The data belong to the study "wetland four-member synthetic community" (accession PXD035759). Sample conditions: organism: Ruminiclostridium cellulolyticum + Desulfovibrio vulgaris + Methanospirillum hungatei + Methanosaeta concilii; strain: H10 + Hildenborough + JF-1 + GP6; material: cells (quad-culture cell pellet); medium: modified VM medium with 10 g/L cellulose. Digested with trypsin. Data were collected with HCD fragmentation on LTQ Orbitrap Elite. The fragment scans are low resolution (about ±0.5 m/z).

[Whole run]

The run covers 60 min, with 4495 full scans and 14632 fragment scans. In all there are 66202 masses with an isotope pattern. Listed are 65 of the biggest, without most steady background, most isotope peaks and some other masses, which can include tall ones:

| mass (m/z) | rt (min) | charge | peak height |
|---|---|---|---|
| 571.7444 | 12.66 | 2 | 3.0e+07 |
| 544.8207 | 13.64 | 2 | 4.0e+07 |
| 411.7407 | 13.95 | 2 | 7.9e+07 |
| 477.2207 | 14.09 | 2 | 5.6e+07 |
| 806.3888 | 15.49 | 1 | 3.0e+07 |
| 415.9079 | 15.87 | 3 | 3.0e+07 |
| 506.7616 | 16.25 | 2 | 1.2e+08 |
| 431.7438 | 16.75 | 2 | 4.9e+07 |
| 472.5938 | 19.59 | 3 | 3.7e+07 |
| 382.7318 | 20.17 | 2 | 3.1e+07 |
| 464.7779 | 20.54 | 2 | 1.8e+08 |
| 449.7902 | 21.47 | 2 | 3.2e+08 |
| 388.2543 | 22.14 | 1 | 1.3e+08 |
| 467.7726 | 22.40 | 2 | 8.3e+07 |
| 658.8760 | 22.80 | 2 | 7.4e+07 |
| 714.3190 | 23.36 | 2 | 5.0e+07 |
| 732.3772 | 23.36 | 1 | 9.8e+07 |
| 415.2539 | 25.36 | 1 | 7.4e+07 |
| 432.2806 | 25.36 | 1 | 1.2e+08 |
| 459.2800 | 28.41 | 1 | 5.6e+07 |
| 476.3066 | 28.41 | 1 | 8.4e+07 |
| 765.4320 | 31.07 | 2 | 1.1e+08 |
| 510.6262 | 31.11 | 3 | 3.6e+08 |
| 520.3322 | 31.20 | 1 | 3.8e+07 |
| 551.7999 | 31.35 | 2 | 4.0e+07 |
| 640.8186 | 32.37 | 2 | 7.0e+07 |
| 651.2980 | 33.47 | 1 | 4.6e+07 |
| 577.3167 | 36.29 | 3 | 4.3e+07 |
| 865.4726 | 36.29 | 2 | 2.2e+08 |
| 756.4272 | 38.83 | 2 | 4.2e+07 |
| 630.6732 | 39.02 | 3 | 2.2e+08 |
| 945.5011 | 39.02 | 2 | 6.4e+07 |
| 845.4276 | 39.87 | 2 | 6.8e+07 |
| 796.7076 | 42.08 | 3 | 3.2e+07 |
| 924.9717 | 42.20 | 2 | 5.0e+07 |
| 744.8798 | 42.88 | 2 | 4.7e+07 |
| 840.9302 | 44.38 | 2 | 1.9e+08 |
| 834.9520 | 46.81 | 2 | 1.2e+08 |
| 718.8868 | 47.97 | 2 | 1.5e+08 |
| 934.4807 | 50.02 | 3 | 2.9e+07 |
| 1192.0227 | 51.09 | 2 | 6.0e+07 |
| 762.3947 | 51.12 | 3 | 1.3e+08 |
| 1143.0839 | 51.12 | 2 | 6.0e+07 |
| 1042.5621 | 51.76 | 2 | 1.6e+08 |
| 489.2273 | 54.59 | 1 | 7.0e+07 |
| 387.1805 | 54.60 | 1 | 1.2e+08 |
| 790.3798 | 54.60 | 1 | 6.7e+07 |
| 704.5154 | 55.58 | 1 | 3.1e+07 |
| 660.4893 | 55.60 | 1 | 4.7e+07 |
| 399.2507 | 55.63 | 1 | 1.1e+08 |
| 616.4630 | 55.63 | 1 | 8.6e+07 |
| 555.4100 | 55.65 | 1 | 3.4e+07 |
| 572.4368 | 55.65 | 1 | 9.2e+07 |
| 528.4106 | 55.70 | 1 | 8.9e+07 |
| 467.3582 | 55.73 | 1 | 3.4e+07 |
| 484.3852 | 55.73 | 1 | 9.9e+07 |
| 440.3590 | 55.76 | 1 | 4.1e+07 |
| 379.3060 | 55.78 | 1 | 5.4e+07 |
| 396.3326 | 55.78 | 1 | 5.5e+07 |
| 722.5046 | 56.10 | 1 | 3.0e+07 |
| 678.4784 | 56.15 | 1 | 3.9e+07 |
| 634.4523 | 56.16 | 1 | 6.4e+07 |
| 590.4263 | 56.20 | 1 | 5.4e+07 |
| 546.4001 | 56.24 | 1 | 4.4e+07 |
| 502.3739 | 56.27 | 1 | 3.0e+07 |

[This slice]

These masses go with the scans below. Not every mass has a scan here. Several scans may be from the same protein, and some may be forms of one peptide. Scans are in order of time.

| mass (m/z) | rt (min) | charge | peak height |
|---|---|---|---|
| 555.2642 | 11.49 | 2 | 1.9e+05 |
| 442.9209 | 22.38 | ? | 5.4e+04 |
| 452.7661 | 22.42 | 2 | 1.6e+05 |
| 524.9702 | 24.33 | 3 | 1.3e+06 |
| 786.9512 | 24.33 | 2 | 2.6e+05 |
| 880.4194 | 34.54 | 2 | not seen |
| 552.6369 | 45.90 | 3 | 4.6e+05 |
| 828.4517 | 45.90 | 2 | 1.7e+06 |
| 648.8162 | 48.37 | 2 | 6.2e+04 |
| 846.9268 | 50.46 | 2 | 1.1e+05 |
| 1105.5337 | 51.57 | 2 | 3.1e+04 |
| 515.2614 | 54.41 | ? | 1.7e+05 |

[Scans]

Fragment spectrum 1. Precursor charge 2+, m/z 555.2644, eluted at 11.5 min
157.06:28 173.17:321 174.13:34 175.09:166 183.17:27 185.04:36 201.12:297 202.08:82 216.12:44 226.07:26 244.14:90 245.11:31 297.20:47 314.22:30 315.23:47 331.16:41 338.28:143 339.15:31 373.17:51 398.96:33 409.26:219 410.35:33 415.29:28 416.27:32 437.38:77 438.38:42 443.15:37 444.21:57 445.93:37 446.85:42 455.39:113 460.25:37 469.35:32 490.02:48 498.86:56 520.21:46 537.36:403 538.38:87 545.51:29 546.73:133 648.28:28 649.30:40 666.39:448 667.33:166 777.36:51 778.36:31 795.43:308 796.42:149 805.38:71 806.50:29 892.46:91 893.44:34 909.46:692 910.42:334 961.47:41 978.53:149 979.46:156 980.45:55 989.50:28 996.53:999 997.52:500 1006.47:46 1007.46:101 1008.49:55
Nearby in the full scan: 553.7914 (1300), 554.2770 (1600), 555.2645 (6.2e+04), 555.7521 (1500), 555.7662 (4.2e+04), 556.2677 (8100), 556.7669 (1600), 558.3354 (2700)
Assignment: ISNEEQAYR [almost certain, 99%]
Protein: ABC transporter related (Ccel_1177, B8I034)
Peak assignments:
157.06 28 ?
173.17 321 a2
174.13 34 ?
175.09 166 y1
183.17 27 b2-H2O
185.04 36 ?
201.12 297 b2
202.08 82 ?
216.12 44 ?
226.07 26 ?
244.14 90 ?
245.11 31 ?
297.20 47 b3-H2O
314.22 30 ?
315.23 47 b3
331.16 41 ?
338.28 143 y2
339.15 31 ?
373.17 51 ?
398.96 33 ?
409.26 219 y3
410.35 33 y3 M+1
415.29 28 ?
416.27 32 a4
437.38 77 ?
438.38 42 ?
443.15 37 ?
444.21 57 b4
445.93 37 ?
446.85 42 ?
455.39 113 y7++
460.25 37 ?
469.35 32 ?
490.02 48 ?
498.86 56 y8++
520.21 46 ?
537.36 403 y4
538.38 87 y4 M+1
545.51 29 ?
546.73 133 ?
648.28 28 y5-H2O
649.30 40 y5-NH3
666.39 448 y5
667.33 166 y5 M+1
777.36 51 y6-H2O
778.36 31 ?
795.43 308 y6
796.42 149 y6 M+1
805.38 71 ?
806.50 29 ?
892.46 91 y7-NH3
893.44 34 y7-NH3 M+1
909.46 692 y7
910.42 334 y7 M+1
961.47 41 ?
978.53 149 y8-H2O
979.46 156 y8-NH3
980.45 55 y8-NH3 M+1
989.50 28 ?
996.53 999 y8
997.52 500 y8 M+1
1006.47 46 ?
1007.46 101 ?
1008.49 55 ?

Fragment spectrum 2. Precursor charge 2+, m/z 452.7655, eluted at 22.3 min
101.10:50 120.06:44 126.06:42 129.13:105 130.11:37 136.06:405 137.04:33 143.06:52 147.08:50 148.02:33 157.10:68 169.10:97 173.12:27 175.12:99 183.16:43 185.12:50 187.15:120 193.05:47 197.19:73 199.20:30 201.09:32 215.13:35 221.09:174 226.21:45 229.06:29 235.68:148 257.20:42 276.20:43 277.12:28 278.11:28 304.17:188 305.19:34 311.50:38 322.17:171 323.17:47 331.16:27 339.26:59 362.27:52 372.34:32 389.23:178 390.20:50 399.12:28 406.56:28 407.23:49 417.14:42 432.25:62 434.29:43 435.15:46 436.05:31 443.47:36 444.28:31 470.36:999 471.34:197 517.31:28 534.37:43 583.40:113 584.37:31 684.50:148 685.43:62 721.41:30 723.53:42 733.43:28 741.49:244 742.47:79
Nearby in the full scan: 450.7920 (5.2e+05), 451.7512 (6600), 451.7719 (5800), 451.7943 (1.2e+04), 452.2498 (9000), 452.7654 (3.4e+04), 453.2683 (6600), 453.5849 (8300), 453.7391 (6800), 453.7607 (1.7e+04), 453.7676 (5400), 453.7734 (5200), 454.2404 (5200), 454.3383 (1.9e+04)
Assignment: YGTIPVVR [almost certain, 99%]
Protein: Glycogen synthase (glgA, B8I393)
Peak assignments:
101.10 50 ?
120.06 44 ?
126.06 42 ?
129.13 105 ?
130.11 37 ?
136.06 405 ?
137.04 33 ?
143.06 52 ?
147.08 50 ?
148.02 33 ?
157.10 68 y1-H2O
169.10 97 ?
173.12 27 ?
175.12 99 y1
183.16 43 ?
185.12 50 ?
187.15 120 ?
193.05 47 a2
197.19 73 ?
199.20 30 ?
201.09 32 ?
215.13 35 ?
221.09 174 b2
226.21 45 ?
229.06 29 ?
235.68 148 y4++
257.20 42 y2-NH3
276.20 43 ?
277.12 28 ?
278.11 28 ?
304.17 188 b3-H2O
305.19 34 ?
311.50 38 ?
322.17 171 b3
323.17 47 ?
331.16 27 ?
339.26 59 ?
362.27 52 ?
372.34 32 ?
389.23 178 ?
390.20 50 ?
399.12 28 ?
406.56 28 ?
407.23 49 ?
417.14 42 b4-H2O
432.25 62 ?
434.29 43 ?
435.15 46 b4
436.05 31 ?
443.47 36 ?
444.28 31 ?
470.36 999 y4
471.34 197 y4 M+1
517.31 28 ?
534.37 43 ?
583.40 113 y5
584.37 31 y5 M+1
684.50 148 y6
685.43 62 y6 M+1
721.41 30 ?
723.53 42 y7-H2O
733.43 28 ?
741.49 244 y7
742.47 79 y7 M+1

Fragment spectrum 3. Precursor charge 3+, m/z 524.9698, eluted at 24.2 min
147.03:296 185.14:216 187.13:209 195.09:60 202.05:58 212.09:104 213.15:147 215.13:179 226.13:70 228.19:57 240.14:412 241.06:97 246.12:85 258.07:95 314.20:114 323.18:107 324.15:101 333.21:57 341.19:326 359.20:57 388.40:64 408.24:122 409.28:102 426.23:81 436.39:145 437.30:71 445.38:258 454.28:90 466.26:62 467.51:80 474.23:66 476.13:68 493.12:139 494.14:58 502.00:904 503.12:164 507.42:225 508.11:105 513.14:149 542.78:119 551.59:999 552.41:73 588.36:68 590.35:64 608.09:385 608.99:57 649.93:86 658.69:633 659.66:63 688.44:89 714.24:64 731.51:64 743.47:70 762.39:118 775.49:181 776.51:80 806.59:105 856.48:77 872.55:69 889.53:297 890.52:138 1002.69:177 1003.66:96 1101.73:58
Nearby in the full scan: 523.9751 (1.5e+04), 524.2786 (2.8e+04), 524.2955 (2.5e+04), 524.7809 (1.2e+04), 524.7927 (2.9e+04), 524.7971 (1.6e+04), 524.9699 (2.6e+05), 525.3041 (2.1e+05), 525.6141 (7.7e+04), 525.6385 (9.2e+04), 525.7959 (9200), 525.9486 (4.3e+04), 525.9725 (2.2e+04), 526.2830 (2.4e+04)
Assignment: EQTLVLNSSNKLVK [almost certain, 99%]
Protein: Heat shock protein Hsp90 (Ccel_0492, B8I6I2)
Peak assignments:
147.03 296 y1
185.14 216 ?
187.13 209 ?
195.09 60 ?
202.05 58 ?
212.09 104 ?
213.15 147 ?
215.13 179 ?
226.13 70 ?
228.19 57 y2-H2O
240.14 412 b2-H2O
241.06 97 ?
246.12 85 y2
258.07 95 b2
314.20 114 ?
323.18 107 ?
324.15 101 ?
333.21 57 ?
341.19 326 y3-H2O or b3-H2O
359.20 57 ?
388.40 64 y7++
408.24 122 ?
409.28 102 ?
426.23 81 ?
436.39 145 y8-H2O++
437.30 71 ?
445.38 258 y8++
454.28 90 b4-H2O
466.26 62 ?
467.51 80 ?
474.23 66 ?
476.13 68 ?
493.12 139 ?
494.14 58 ?
502.00 904 y9++
503.12 164 ?
507.42 225 ?
508.11 105 ?
513.14 149 ?
542.78 119 ?
551.59 999 y10++
552.41 73 ?
588.36 68 ?
590.35 64 ?
608.09 385 y11++ or b11++
608.99 57 ?
649.93 86 ?
658.69 633 y12++
659.66 63 ?
688.44 89 y6
714.24 64 ?
731.51 64 ?
743.47 70 ?
762.39 118 ?
775.49 181 y7
776.51 80 y7 M+1
806.59 105 ?
856.48 77 ?
872.55 69 y8-NH3
889.53 297 y8
890.52 138 y8 M+1
1002.69 177 y9
1003.66 96 y9 M+1
1101.73 58 y10

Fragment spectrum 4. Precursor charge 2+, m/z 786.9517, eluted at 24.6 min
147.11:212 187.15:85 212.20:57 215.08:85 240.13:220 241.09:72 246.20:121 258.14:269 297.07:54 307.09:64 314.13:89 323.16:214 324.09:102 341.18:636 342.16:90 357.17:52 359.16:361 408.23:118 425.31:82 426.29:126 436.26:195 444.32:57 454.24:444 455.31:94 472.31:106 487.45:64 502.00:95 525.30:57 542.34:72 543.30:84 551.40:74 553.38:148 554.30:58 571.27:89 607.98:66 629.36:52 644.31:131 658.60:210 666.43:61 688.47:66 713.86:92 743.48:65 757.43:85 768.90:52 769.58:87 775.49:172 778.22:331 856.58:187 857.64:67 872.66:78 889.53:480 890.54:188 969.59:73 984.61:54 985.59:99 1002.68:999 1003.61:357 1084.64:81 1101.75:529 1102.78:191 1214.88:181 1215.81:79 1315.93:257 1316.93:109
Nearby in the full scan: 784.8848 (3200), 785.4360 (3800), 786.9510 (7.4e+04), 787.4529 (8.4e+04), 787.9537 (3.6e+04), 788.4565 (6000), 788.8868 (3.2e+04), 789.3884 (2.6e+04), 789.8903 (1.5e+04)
Same neutral mass as scan 3, at another charge and at about the same time. Shared peaks include that scan's y6, y7, y8, y9, y9++, y10, y10++ and y12++.
Assignment: EQTLVLNSSNKLVK [almost certain, 99%]
Protein: Heat shock protein Hsp90 (Ccel_0492, B8I6I2)
Peak assignments:
147.11 212 y1
187.15 85 ?
212.20 57 ?
215.08 85 ?
240.13 220 b2-H2O
241.09 72 ?
246.20 121 y2
258.14 269 b2
297.07 54 ?
307.09 64 ?
314.13 89 ?
323.16 214 ?
324.09 102 ?
341.18 636 b3-H2O
342.16 90 ?
357.17 52 ?
359.16 361 b3
408.23 118 ?
425.31 82 ?
426.29 126 ?
436.26 195 y8-H2O++
444.32 57 a4
454.24 444 b4-H2O
455.31 94 ?
472.31 106 b4
487.45 64 y4
502.00 95 y9++
525.30 57 ?
542.34 72 y10-H2O++
543.30 84 a5
551.40 74 y10++
553.38 148 b5-H2O
554.30 58 ?
571.27 89 b5
607.98 66 ?
629.36 52 ?
644.31 131 ?
658.60 210 y12++
666.43 61 b6-H2O
688.47 66 y6
713.86 92 ?
743.48 65 ?
757.43 85 y7-H2O
768.90 52 ?
769.58 87 ?
775.49 172 y7
778.22 331 precursor-H2O++
856.58 187 ?
857.64 67 ?
872.66 78 ?
889.53 480 y8
890.54 188 y8 M+1
969.59 73 ?
984.61 54 y9-H2O
985.59 99 y9-NH3
1002.68 999 y9
1003.61 357 y9 M+1
1084.64 81 y10-NH3
1101.75 529 y10
1102.78 191 y10 M+1
1214.88 181 y11
1215.81 79 y11 M+1
1315.93 257 y12
1316.93 109 y12 M+1

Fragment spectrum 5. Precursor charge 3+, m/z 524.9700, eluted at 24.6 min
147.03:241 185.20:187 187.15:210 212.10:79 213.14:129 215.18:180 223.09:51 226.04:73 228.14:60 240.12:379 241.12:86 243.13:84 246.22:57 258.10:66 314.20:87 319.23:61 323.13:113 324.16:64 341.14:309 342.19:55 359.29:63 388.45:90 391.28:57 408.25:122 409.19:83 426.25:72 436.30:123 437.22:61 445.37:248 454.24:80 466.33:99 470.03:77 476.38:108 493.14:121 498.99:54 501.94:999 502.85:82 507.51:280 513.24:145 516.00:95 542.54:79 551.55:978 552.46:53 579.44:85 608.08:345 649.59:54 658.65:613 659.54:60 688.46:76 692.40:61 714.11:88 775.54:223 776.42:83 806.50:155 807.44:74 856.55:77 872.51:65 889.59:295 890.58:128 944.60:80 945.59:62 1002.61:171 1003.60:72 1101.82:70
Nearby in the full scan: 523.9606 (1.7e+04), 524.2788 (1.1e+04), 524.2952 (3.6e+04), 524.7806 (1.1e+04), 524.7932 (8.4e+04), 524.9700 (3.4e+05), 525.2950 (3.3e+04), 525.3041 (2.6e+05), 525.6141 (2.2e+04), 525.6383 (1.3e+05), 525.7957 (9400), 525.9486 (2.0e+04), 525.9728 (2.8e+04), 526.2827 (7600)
The same precursor as scan 3 and at about the same time. Recurring here: that scan's y7++, y8, y8++, y9, y9++, y10, y10++ and y12++.
Assignment: EQTLVLNSSNKLVK [almost certain, 99%]
Protein: Heat shock protein Hsp90 (Ccel_0492, B8I6I2)
Peak assignments:
147.03 241 y1
185.20 187 ?
187.15 210 ?
212.10 79 ?
213.14 129 ?
215.18 180 ?
223.09 51 ?
226.04 73 ?
228.14 60 y2-H2O
240.12 379 b2-H2O
241.12 86 ?
243.13 84 ?
246.22 57 y2
258.10 66 b2
314.20 87 ?
319.23 61 ?
323.13 113 ?
324.16 64 ?
341.14 309 b3-H2O or y3-H2O
342.19 55 ?
359.29 63 ?
388.45 90 y7++
391.28 57 ?
408.25 122 ?
409.19 83 ?
426.25 72 ?
436.30 123 y8-H2O++
437.22 61 ?
445.37 248 y8++
454.24 80 b4-H2O
466.33 99 ?
470.03 77 ?
476.38 108 ?
493.14 121 ?
498.99 54 ?
501.94 999 y9++
502.85 82 ?
507.51 280 ?
513.24 145 ?
516.00 95 ?
542.54 79 y10-H2O++
551.55 978 y10++
552.46 53 ?
579.44 85 ?
608.08 345 y11++ or b11++
649.59 54 y12-H2O++
658.65 613 y12++
659.54 60 ?
688.46 76 y6
692.40 61 ?
714.11 88 b13++
775.54 223 y7
776.42 83 y7 M+1
806.50 155 ?
807.44 74 ?
856.55 77 ?
872.51 65 y8-NH3
889.59 295 y8
890.58 128 y8 M+1
944.60 80 ?
945.59 62 ?
1002.61 171 y9
1003.60 72 y9 M+1
1101.82 70 y10

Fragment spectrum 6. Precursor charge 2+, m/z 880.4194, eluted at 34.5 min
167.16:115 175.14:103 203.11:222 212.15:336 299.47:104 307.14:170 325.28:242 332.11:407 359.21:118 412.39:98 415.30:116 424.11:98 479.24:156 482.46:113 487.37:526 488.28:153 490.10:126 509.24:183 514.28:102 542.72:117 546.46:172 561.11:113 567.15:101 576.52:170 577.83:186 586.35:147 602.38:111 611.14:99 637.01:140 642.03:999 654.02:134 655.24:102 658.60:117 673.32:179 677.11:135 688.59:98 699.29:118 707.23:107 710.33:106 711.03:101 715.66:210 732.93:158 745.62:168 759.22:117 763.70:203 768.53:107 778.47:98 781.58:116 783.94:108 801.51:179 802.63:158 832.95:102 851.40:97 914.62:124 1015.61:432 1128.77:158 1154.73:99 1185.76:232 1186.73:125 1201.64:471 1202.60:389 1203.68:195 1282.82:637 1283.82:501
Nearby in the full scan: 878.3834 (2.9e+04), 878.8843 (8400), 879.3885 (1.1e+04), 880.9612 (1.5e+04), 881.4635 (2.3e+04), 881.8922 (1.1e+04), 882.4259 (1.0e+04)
Assignment: not identified

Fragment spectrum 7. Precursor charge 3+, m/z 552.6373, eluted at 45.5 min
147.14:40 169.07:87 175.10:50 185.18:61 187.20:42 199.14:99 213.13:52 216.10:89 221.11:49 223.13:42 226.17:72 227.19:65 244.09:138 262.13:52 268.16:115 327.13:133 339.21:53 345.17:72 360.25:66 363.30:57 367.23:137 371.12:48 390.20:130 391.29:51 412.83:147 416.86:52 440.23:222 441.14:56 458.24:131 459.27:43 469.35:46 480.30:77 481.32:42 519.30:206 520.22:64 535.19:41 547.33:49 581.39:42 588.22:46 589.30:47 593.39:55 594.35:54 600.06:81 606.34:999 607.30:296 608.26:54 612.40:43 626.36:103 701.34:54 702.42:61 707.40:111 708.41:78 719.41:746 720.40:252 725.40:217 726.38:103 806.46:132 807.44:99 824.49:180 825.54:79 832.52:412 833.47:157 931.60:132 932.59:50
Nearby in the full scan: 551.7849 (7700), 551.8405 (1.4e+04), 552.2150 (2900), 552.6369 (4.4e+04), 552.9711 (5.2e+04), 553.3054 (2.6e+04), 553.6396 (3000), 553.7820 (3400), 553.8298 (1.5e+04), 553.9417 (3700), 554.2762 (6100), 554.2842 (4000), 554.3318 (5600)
Assignment: NETIPAVVLLSEQSR [almost certain, 99%]
Protein: Heat shock protein Hsp90 (Ccel_0492, B8I6I2)
Peak assignments:
147.14 40 ?
169.07 87 ?
175.10 50 y1
185.18 61 ?
187.20 42 ?
199.14 99 ?
213.13 52 ?
216.10 89 a2
221.11 49 ?
223.13 42 ?
226.17 72 b2-H2O
227.19 65 ?
244.09 138 b2
262.13 52 y2
268.16 115 ?
327.13 133 b3-H2O
339.21 53 ?
345.17 72 b3
360.25 66 y6++
363.30 57 b7++
367.23 137 ?
371.12 48 ?
390.20 130 y3
391.29 51 ?
412.83 147 b8++
416.86 52 y7++
440.23 222 b4-H2O
441.14 56 ?
458.24 131 b4
459.27 43 b4 M+1
469.35 46 b9++
480.30 77 ?
481.32 42 ?
519.30 206 y4
520.22 64 y4 M+1
535.19 41 ?
547.33 49 ?
581.39 42 ?
588.22 46 ?
589.30 47 y5-NH3
593.39 55 ?
594.35 54 ?
600.06 81 y11++
606.34 999 y5
607.30 296 y5 M+1
608.26 54 ?
612.40 43 ?
626.36 103 b6
701.34 54 ?
702.42 61 y6-NH3
707.40 111 b7-H2O or y13++
708.41 78 ?
719.41 746 y6
720.40 252 y6 M+1
725.40 217 b7
726.38 103 b7 M+1
806.46 132 b8-H2O
807.44 99 ?
824.49 180 b8
825.54 79 b8 M+1
832.52 412 y7
833.47 157 y7 M+1
931.60 132 y8
932.59 50 y8 M+1

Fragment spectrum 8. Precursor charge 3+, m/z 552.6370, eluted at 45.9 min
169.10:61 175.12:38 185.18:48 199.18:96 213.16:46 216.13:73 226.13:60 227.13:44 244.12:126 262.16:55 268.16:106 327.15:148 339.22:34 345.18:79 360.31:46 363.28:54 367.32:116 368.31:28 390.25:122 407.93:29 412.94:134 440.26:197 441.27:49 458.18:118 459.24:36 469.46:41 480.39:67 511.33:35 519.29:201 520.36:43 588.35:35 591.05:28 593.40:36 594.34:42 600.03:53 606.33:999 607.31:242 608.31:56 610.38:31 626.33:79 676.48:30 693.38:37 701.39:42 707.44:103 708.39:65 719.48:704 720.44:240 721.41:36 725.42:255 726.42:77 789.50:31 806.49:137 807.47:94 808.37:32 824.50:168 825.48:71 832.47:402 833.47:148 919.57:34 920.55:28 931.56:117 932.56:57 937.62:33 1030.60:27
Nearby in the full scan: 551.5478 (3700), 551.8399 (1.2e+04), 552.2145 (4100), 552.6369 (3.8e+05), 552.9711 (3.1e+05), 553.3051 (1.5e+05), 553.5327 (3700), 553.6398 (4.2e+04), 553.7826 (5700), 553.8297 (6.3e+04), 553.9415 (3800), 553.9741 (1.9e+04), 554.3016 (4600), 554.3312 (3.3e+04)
Same precursor as scan 7 and at about the same time. The peaks in common include that scan's y2, y3, y4, y5, y6, y7, y8 and y11++.
Assignment: NETIPAVVLLSEQSR [almost certain, 99%]
Protein: Heat shock protein Hsp90 (Ccel_0492, B8I6I2)
Peak assignments:
169.10 61 ?
175.12 38 y1
185.18 48 ?
199.18 96 ?
213.16 46 ?
216.13 73 a2
226.13 60 b2-H2O
227.13 44 ?
244.12 126 b2
262.16 55 y2
268.16 106 ?
327.15 148 b3-H2O
339.22 34 ?
345.18 79 b3
360.31 46 ?
363.28 54 b7++
367.32 116 ?
368.31 28 ?
390.25 122 y3
407.93 29 ?
412.94 134 b8++
440.26 197 b4-H2O
441.27 49 ?
458.18 118 b4
459.24 36 b4 M+1
469.46 41 b9++
480.39 67 ?
511.33 35 ?
519.29 201 y4
520.36 43 y4 M+1
588.35 35 y5-H2O
591.05 28 ?
593.40 36 ?
594.34 42 ?
600.03 53 y11++
606.33 999 y5
607.31 242 y5 M+1
608.31 56 ?
610.38 31 ?
626.33 79 b6
676.48 30 ?
693.38 37 ?
701.39 42 y6-H2O
707.44 103 ?
708.39 65 ?
719.48 704 y6
720.44 240 y6 M+1
721.41 36 ?
725.42 255 b7
726.42 77 b7 M+1
789.50 31 ?
806.49 137 b8-H2O
807.47 94 ?
808.37 32 ?
824.50 168 b8
825.48 71 b8 M+1
832.47 402 y7
833.47 148 y7 M+1
919.57 34 b9-H2O
920.55 28 ?
931.56 117 y8
932.56 57 y8 M+1
937.62 33 b9
1030.60 27 y9

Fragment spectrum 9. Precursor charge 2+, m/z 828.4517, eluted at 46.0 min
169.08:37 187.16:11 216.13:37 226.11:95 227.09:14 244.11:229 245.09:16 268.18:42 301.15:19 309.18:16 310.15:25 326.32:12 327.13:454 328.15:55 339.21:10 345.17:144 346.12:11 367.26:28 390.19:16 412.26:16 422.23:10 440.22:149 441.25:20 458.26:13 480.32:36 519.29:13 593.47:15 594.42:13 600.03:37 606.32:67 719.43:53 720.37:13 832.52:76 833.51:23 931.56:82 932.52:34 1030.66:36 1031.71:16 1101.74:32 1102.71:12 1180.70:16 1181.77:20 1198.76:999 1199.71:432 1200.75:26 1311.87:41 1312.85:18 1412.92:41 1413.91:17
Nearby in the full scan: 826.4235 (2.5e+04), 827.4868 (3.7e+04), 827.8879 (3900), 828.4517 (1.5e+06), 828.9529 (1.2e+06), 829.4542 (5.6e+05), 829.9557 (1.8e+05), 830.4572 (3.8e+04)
Same neutral mass as scan 8, in a different charge state and at about the same time. The peaks in common include scan 8's b4, y4, y5, y6, y7, y8, y9 and y11++.
Assignment: NETIPAVVLLSEQSR [almost certain, 99%]
Protein: Heat shock protein Hsp90 (Ccel_0492, B8I6I2)
Peak assignments:
169.08 37 ?
187.16 11 ?
216.13 37 a2
226.11 95 b2-H2O
227.09 14 ?
244.11 229 b2
245.09 16 ?
268.18 42 ?
301.15 19 ?
309.18 16 ?
310.15 25 ?
326.32 12 ?
327.13 454 b3-H2O
328.15 55 ?
339.21 10 ?
345.17 144 b3
346.12 11 ?
367.26 28 ?
390.19 16 ?
412.26 16 ?
422.23 10 ?
440.22 149 b4-H2O
441.25 20 ?
458.26 13 b4
480.32 36 ?
519.29 13 y4
593.47 15 ?
594.42 13 ?
600.03 37 y11++
606.32 67 y5
719.43 53 y6
720.37 13 y6 M+1
832.52 76 y7
833.51 23 y7 M+1
931.56 82 y8
932.52 34 y8 M+1
1030.66 36 y9
1031.71 16 y9 M+1
1101.74 32 y10
1102.71 12 y10 M+1
1180.70 16 y11-H2O
1181.77 20 y11-NH3
1198.76 999 y11
1199.71 432 y11 M+1
1200.75 26 ?
1311.87 41 y12
1312.85 18 y12 M+1
1412.92 41 y13
1413.91 17 y13 M+1

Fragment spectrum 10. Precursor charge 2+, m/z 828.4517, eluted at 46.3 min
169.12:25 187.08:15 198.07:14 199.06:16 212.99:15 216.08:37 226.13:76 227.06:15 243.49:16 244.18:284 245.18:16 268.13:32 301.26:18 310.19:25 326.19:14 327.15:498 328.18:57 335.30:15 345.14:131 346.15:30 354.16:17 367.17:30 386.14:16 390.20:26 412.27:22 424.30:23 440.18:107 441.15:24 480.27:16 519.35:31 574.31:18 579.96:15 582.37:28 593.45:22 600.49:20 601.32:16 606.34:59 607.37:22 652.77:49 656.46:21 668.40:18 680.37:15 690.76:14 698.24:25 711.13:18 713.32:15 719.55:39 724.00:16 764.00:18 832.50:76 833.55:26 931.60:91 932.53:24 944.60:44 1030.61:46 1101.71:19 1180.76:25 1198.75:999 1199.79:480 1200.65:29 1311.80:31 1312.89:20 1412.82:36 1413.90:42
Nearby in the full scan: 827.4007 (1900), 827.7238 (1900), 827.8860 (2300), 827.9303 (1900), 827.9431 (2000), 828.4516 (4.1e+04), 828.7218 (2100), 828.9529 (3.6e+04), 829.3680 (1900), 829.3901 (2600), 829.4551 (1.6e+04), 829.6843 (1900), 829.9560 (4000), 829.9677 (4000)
Same precursor as scan 9 and at about the same time. The peaks in common include scan 9's y5, y6, y7, y8, y9, y11, y12 and y13.
Assignment: NETIPAVVLLSEQSR [almost certain, 99%]
Protein: Heat shock protein Hsp90 (Ccel_0492, B8I6I2)
Peak assignments:
169.12 25 ?
187.08 15 ?
198.07 14 ?
199.06 16 ?
212.99 15 ?
216.08 37 a2
226.13 76 b2-H2O
227.06 15 ?
243.49 16 ?
244.18 284 b2
245.18 16 ?
268.13 32 ?
301.26 18 ?
310.19 25 ?
326.19 14 ?
327.15 498 b3-H2O
328.18 57 ?
335.30 15 ?
345.14 131 b3
346.15 30 ?
354.16 17 ?
367.17 30 ?
386.14 16 ?
390.20 26 y3
412.27 22 ?
424.30 23 ?
440.18 107 b4-H2O
441.15 24 ?
480.27 16 ?
519.35 31 y4
574.31 18 ?
579.96 15 ?
582.37 28 ?
593.45 22 ?
600.49 20 ?
601.32 16 ?
606.34 59 y5
607.37 22 y5 M+1
652.77 49 ?
656.46 21 y12++
668.40 18 ?
680.37 15 ?
690.76 14 ?
698.24 25 ?
711.13 18 ?
713.32 15 ?
719.55 39 y6
724.00 16 ?
764.00 18 ?
832.50 76 y7
833.55 26 y7 M+1
931.60 91 y8
932.53 24 y8 M+1
944.60 44 ?
1030.61 46 y9
1101.71 19 ?
1180.76 25 y11-H2O
1198.75 999 y11
1199.79 480 y11 M+1
1200.65 29 ?
1311.80 31 y12
1312.89 20 y12 M+1
1412.82 36 y13
1413.90 42 ?

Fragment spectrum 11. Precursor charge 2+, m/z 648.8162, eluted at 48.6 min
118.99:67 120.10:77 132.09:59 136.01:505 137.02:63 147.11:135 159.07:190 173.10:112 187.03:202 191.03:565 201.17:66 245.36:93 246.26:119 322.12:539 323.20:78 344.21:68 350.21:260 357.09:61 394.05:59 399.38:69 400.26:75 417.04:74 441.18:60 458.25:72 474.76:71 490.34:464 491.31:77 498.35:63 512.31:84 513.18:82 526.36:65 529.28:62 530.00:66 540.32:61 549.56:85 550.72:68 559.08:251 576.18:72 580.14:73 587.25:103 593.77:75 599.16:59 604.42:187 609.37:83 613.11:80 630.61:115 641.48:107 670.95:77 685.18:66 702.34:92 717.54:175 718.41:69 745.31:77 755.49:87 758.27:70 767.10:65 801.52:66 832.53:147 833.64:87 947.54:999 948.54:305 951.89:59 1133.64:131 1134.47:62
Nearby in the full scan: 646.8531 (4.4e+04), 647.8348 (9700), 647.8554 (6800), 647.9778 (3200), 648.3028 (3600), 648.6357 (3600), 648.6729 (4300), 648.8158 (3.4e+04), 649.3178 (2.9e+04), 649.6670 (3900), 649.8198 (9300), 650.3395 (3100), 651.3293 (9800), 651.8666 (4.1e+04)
Assignment: YWDDINPFVK [almost certain, 99%]
Protein: Heat shock protein Hsp90 (Ccel_0492, B8I6I2)
Peak assignments:
118.99 67 ?
120.10 77 imm(F)
132.09 59 ?
136.01 505 ?
137.02 63 ?
147.11 135 y1
159.07 190 imm(W)
173.10 112 ?
187.03 202 ?
191.03 565 ?
201.17 66 ?
245.36 93 ?
246.26 119 y2
322.12 539 a2
323.20 78 ?
344.21 68 ?
350.21 260 b2
357.09 61 ?
394.05 59 ?
399.38 69 ?
400.26 75 ?
417.04 74 y7++
441.18 60 ?
458.25 72 ?
474.76 71 ?
490.34 464 y4
491.31 77 y4 M+1
498.35 63 ?
512.31 84 ?
513.18 82 ?
526.36 65 ?
529.28 62 ?
530.00 66 ?
540.32 61 ?
549.56 85 ?
550.72 68 ?
559.08 251 ?
576.18 72 ?
580.14 73 b4
587.25 103 ?
593.77 75 ?
599.16 59 ?
604.42 187 y5
609.37 83 ?
613.11 80 ?
630.61 115 ?
641.48 107 ?
670.95 77 ?
685.18 66 ?
702.34 92 ?
717.54 175 y6
718.41 69 y6 M+1
745.31 77 ?
755.49 87 ?
758.27 70 ?
767.10 65 ?
801.52 66 ?
832.53 147 y7
833.64 87 y7 M+1
947.54 999 y8
948.54 305 y8 M+1
951.89 59 ?
1133.64 131 y9
1134.47 62 y9 M+1

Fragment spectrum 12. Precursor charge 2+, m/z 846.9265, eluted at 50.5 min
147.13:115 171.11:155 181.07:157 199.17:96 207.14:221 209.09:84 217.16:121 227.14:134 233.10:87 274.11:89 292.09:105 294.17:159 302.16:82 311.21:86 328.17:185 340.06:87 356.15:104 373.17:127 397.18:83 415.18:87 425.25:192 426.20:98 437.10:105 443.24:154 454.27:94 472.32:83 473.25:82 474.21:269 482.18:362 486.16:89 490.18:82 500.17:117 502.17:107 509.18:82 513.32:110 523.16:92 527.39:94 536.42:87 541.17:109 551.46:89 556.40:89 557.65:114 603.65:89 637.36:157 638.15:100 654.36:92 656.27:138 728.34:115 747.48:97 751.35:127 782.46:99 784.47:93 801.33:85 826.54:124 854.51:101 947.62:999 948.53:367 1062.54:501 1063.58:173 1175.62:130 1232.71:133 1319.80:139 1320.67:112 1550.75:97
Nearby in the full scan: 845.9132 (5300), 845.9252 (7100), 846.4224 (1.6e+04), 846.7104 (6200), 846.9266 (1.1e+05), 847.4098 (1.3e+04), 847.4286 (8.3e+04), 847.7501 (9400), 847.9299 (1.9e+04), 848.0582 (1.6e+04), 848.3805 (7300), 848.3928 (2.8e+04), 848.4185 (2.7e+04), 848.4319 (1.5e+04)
Assignment: EPFSGLDPVNTELFK [almost certain, 99%]
Protein: ABC transporter related (Ccel_1177, B8I034)
Peak assignments:
147.13 115 y1
171.11 155 ?
181.07 157 ?
199.17 96 a2
207.14 221 ?
209.09 84 b2-H2O
217.16 121 ?
227.14 134 b2
233.10 87 ?
274.11 89 ?
292.09 105 ?
294.17 159 y2
302.16 82 ?
311.21 86 ?
328.17 185 ?
340.06 87 ?
356.15 104 b3-H2O
373.17 127 ?
397.18 83 ?
415.18 87 ?
425.25 192 ?
426.20 98 ?
437.10 105 ?
443.24 154 b4-H2O
454.27 94 ?
472.32 83 ?
473.25 82 ?
474.21 269 y8++
482.18 362 ?
486.16 89 ?
490.18 82 a5
500.17 117 b5-H2O
502.17 107 ?
509.18 82 ?
513.32 110 ?
523.16 92 ?
527.39 94 ?
536.42 87 y4
541.17 109 ?
551.46 89 ?
556.40 89 ?
557.65 114 ?
603.65 89 ?
637.36 157 y5
638.15 100 ?
654.36 92 ?
656.27 138 ?
728.34 115 b7-H2O
747.48 97 ?
751.35 127 y6
782.46 99 y14++
784.47 93 ?
801.33 85 ?
826.54 124 ?
854.51 101 ?
947.62 999 y8
948.53 367 y8 M+1
1062.54 501 y9
1063.58 173 y9 M+1
1175.62 130 y10
1232.71 133 y11
1319.80 139 y12
1320.67 112 y12 M+1
1550.75 97 ?

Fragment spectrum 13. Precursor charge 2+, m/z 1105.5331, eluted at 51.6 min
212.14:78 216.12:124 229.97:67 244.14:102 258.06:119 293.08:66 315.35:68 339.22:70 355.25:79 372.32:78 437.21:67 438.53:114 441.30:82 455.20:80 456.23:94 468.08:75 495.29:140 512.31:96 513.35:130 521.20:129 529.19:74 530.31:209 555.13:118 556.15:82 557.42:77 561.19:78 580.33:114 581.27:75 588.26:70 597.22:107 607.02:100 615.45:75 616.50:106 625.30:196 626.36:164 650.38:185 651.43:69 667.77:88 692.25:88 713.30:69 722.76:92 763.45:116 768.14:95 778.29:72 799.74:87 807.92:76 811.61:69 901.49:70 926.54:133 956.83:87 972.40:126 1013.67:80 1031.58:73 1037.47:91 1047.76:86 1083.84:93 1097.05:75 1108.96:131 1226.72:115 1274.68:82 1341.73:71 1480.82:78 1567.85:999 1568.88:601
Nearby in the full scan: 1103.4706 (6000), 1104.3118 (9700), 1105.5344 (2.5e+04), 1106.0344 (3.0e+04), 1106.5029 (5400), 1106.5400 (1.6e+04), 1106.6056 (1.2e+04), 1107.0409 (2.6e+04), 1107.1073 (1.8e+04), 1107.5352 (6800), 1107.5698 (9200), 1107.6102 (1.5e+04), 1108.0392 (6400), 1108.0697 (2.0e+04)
Assignment: QENTGIPEDNVSYLENLFK [almost certain, 99%]
Protein: Heat shock protein Hsp90 (Ccel_0492, B8I6I2)
Peak assignments:
212.14 78 ?
216.12 124 ?
229.97 67 ?
244.14 102 ?
258.06 119 b2
293.08 66 ?
315.35 68 ?
339.22 70 ?
355.25 79 b3-NH3
372.32 78 b3
437.21 67 ?
438.53 114 ?
441.30 82 ?
455.20 80 b4-H2O
456.23 94 b4-NH3
468.08 75 ?
495.29 140 ?
512.31 96 b5-H2O
513.35 130 b5-NH3
521.20 129 y4
529.19 74 ?
530.31 209 b5
555.13 118 ?
556.15 82 ?
557.42 77 ?
561.19 78 ?
580.33 114 ?
581.27 75 ?
588.26 70 ?
597.22 107 ?
607.02 100 ?
615.45 75 a6
616.50 106 ?
625.30 196 b6-H2O
626.36 164 ?
650.38 185 y5
651.43 69 y5 M+1
667.77 88 ?
692.25 88 ?
713.30 69 ?
722.76 92 ?
763.45 116 y6
768.14 95 ?
778.29 72 ?
799.74 87 ?
807.92 76 ?
811.61 69 ?
901.49 70 ?
926.54 133 y7
956.83 87 ?
972.40 126 ?
1013.67 80 y8
1031.58 73 ?
1037.47 91 ?
1047.76 86 ?
1083.84 93 ?
1097.05 75 ?
1108.96 131 ?
1226.72 115 y10
1274.68 82 ?
1341.73 71 y11
1480.82 78 ?
1567.85 999 y13
1568.88 601 y13 M+1

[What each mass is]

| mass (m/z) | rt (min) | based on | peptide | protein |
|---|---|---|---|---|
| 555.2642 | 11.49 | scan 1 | ISNEEQAYR | ABC transporter related (B8I034) |
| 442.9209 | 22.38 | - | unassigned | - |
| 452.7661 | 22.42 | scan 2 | YGTIPVVR | glgA |
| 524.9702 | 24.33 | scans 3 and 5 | EQTLVLNSSNKLVK | Heat shock protein Hsp90 (B8I6I2) |
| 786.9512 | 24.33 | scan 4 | EQTLVLNSSNKLVK | Heat shock protein Hsp90 (B8I6I2) |
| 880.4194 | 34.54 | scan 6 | unassigned | - |
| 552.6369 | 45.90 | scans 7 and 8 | NETIPAVVLLSEQSR | Heat shock protein Hsp90 (B8I6I2) |
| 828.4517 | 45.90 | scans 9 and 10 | NETIPAVVLLSEQSR | Heat shock protein Hsp90 (B8I6I2) |
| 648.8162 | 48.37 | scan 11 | YWDDINPFVK | Heat shock protein Hsp90 (B8I6I2) |
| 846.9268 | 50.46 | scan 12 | EPFSGLDPVNTELFK | ABC transporter related (B8I034) |
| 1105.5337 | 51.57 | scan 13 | QENTGIPEDNVSYLENLFK | Heat shock protein Hsp90 (B8I6I2) |
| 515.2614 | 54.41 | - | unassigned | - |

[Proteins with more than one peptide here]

- Scans 1 and 12: 2 peptides of ABC transporter related (Ccel_1177, B8I034). These scans cover residues 155-169 and 256-264 of its 298 residues.
- Scans 3, 4, 5, 7, 8, 9, 10, 11 and 13: 4 peptides of Heat shock protein Hsp90 (Ccel_0492, B8I6I2). These scans cover residues 385-394, 498-516, 533-547 and 568-581 of its 634 residues.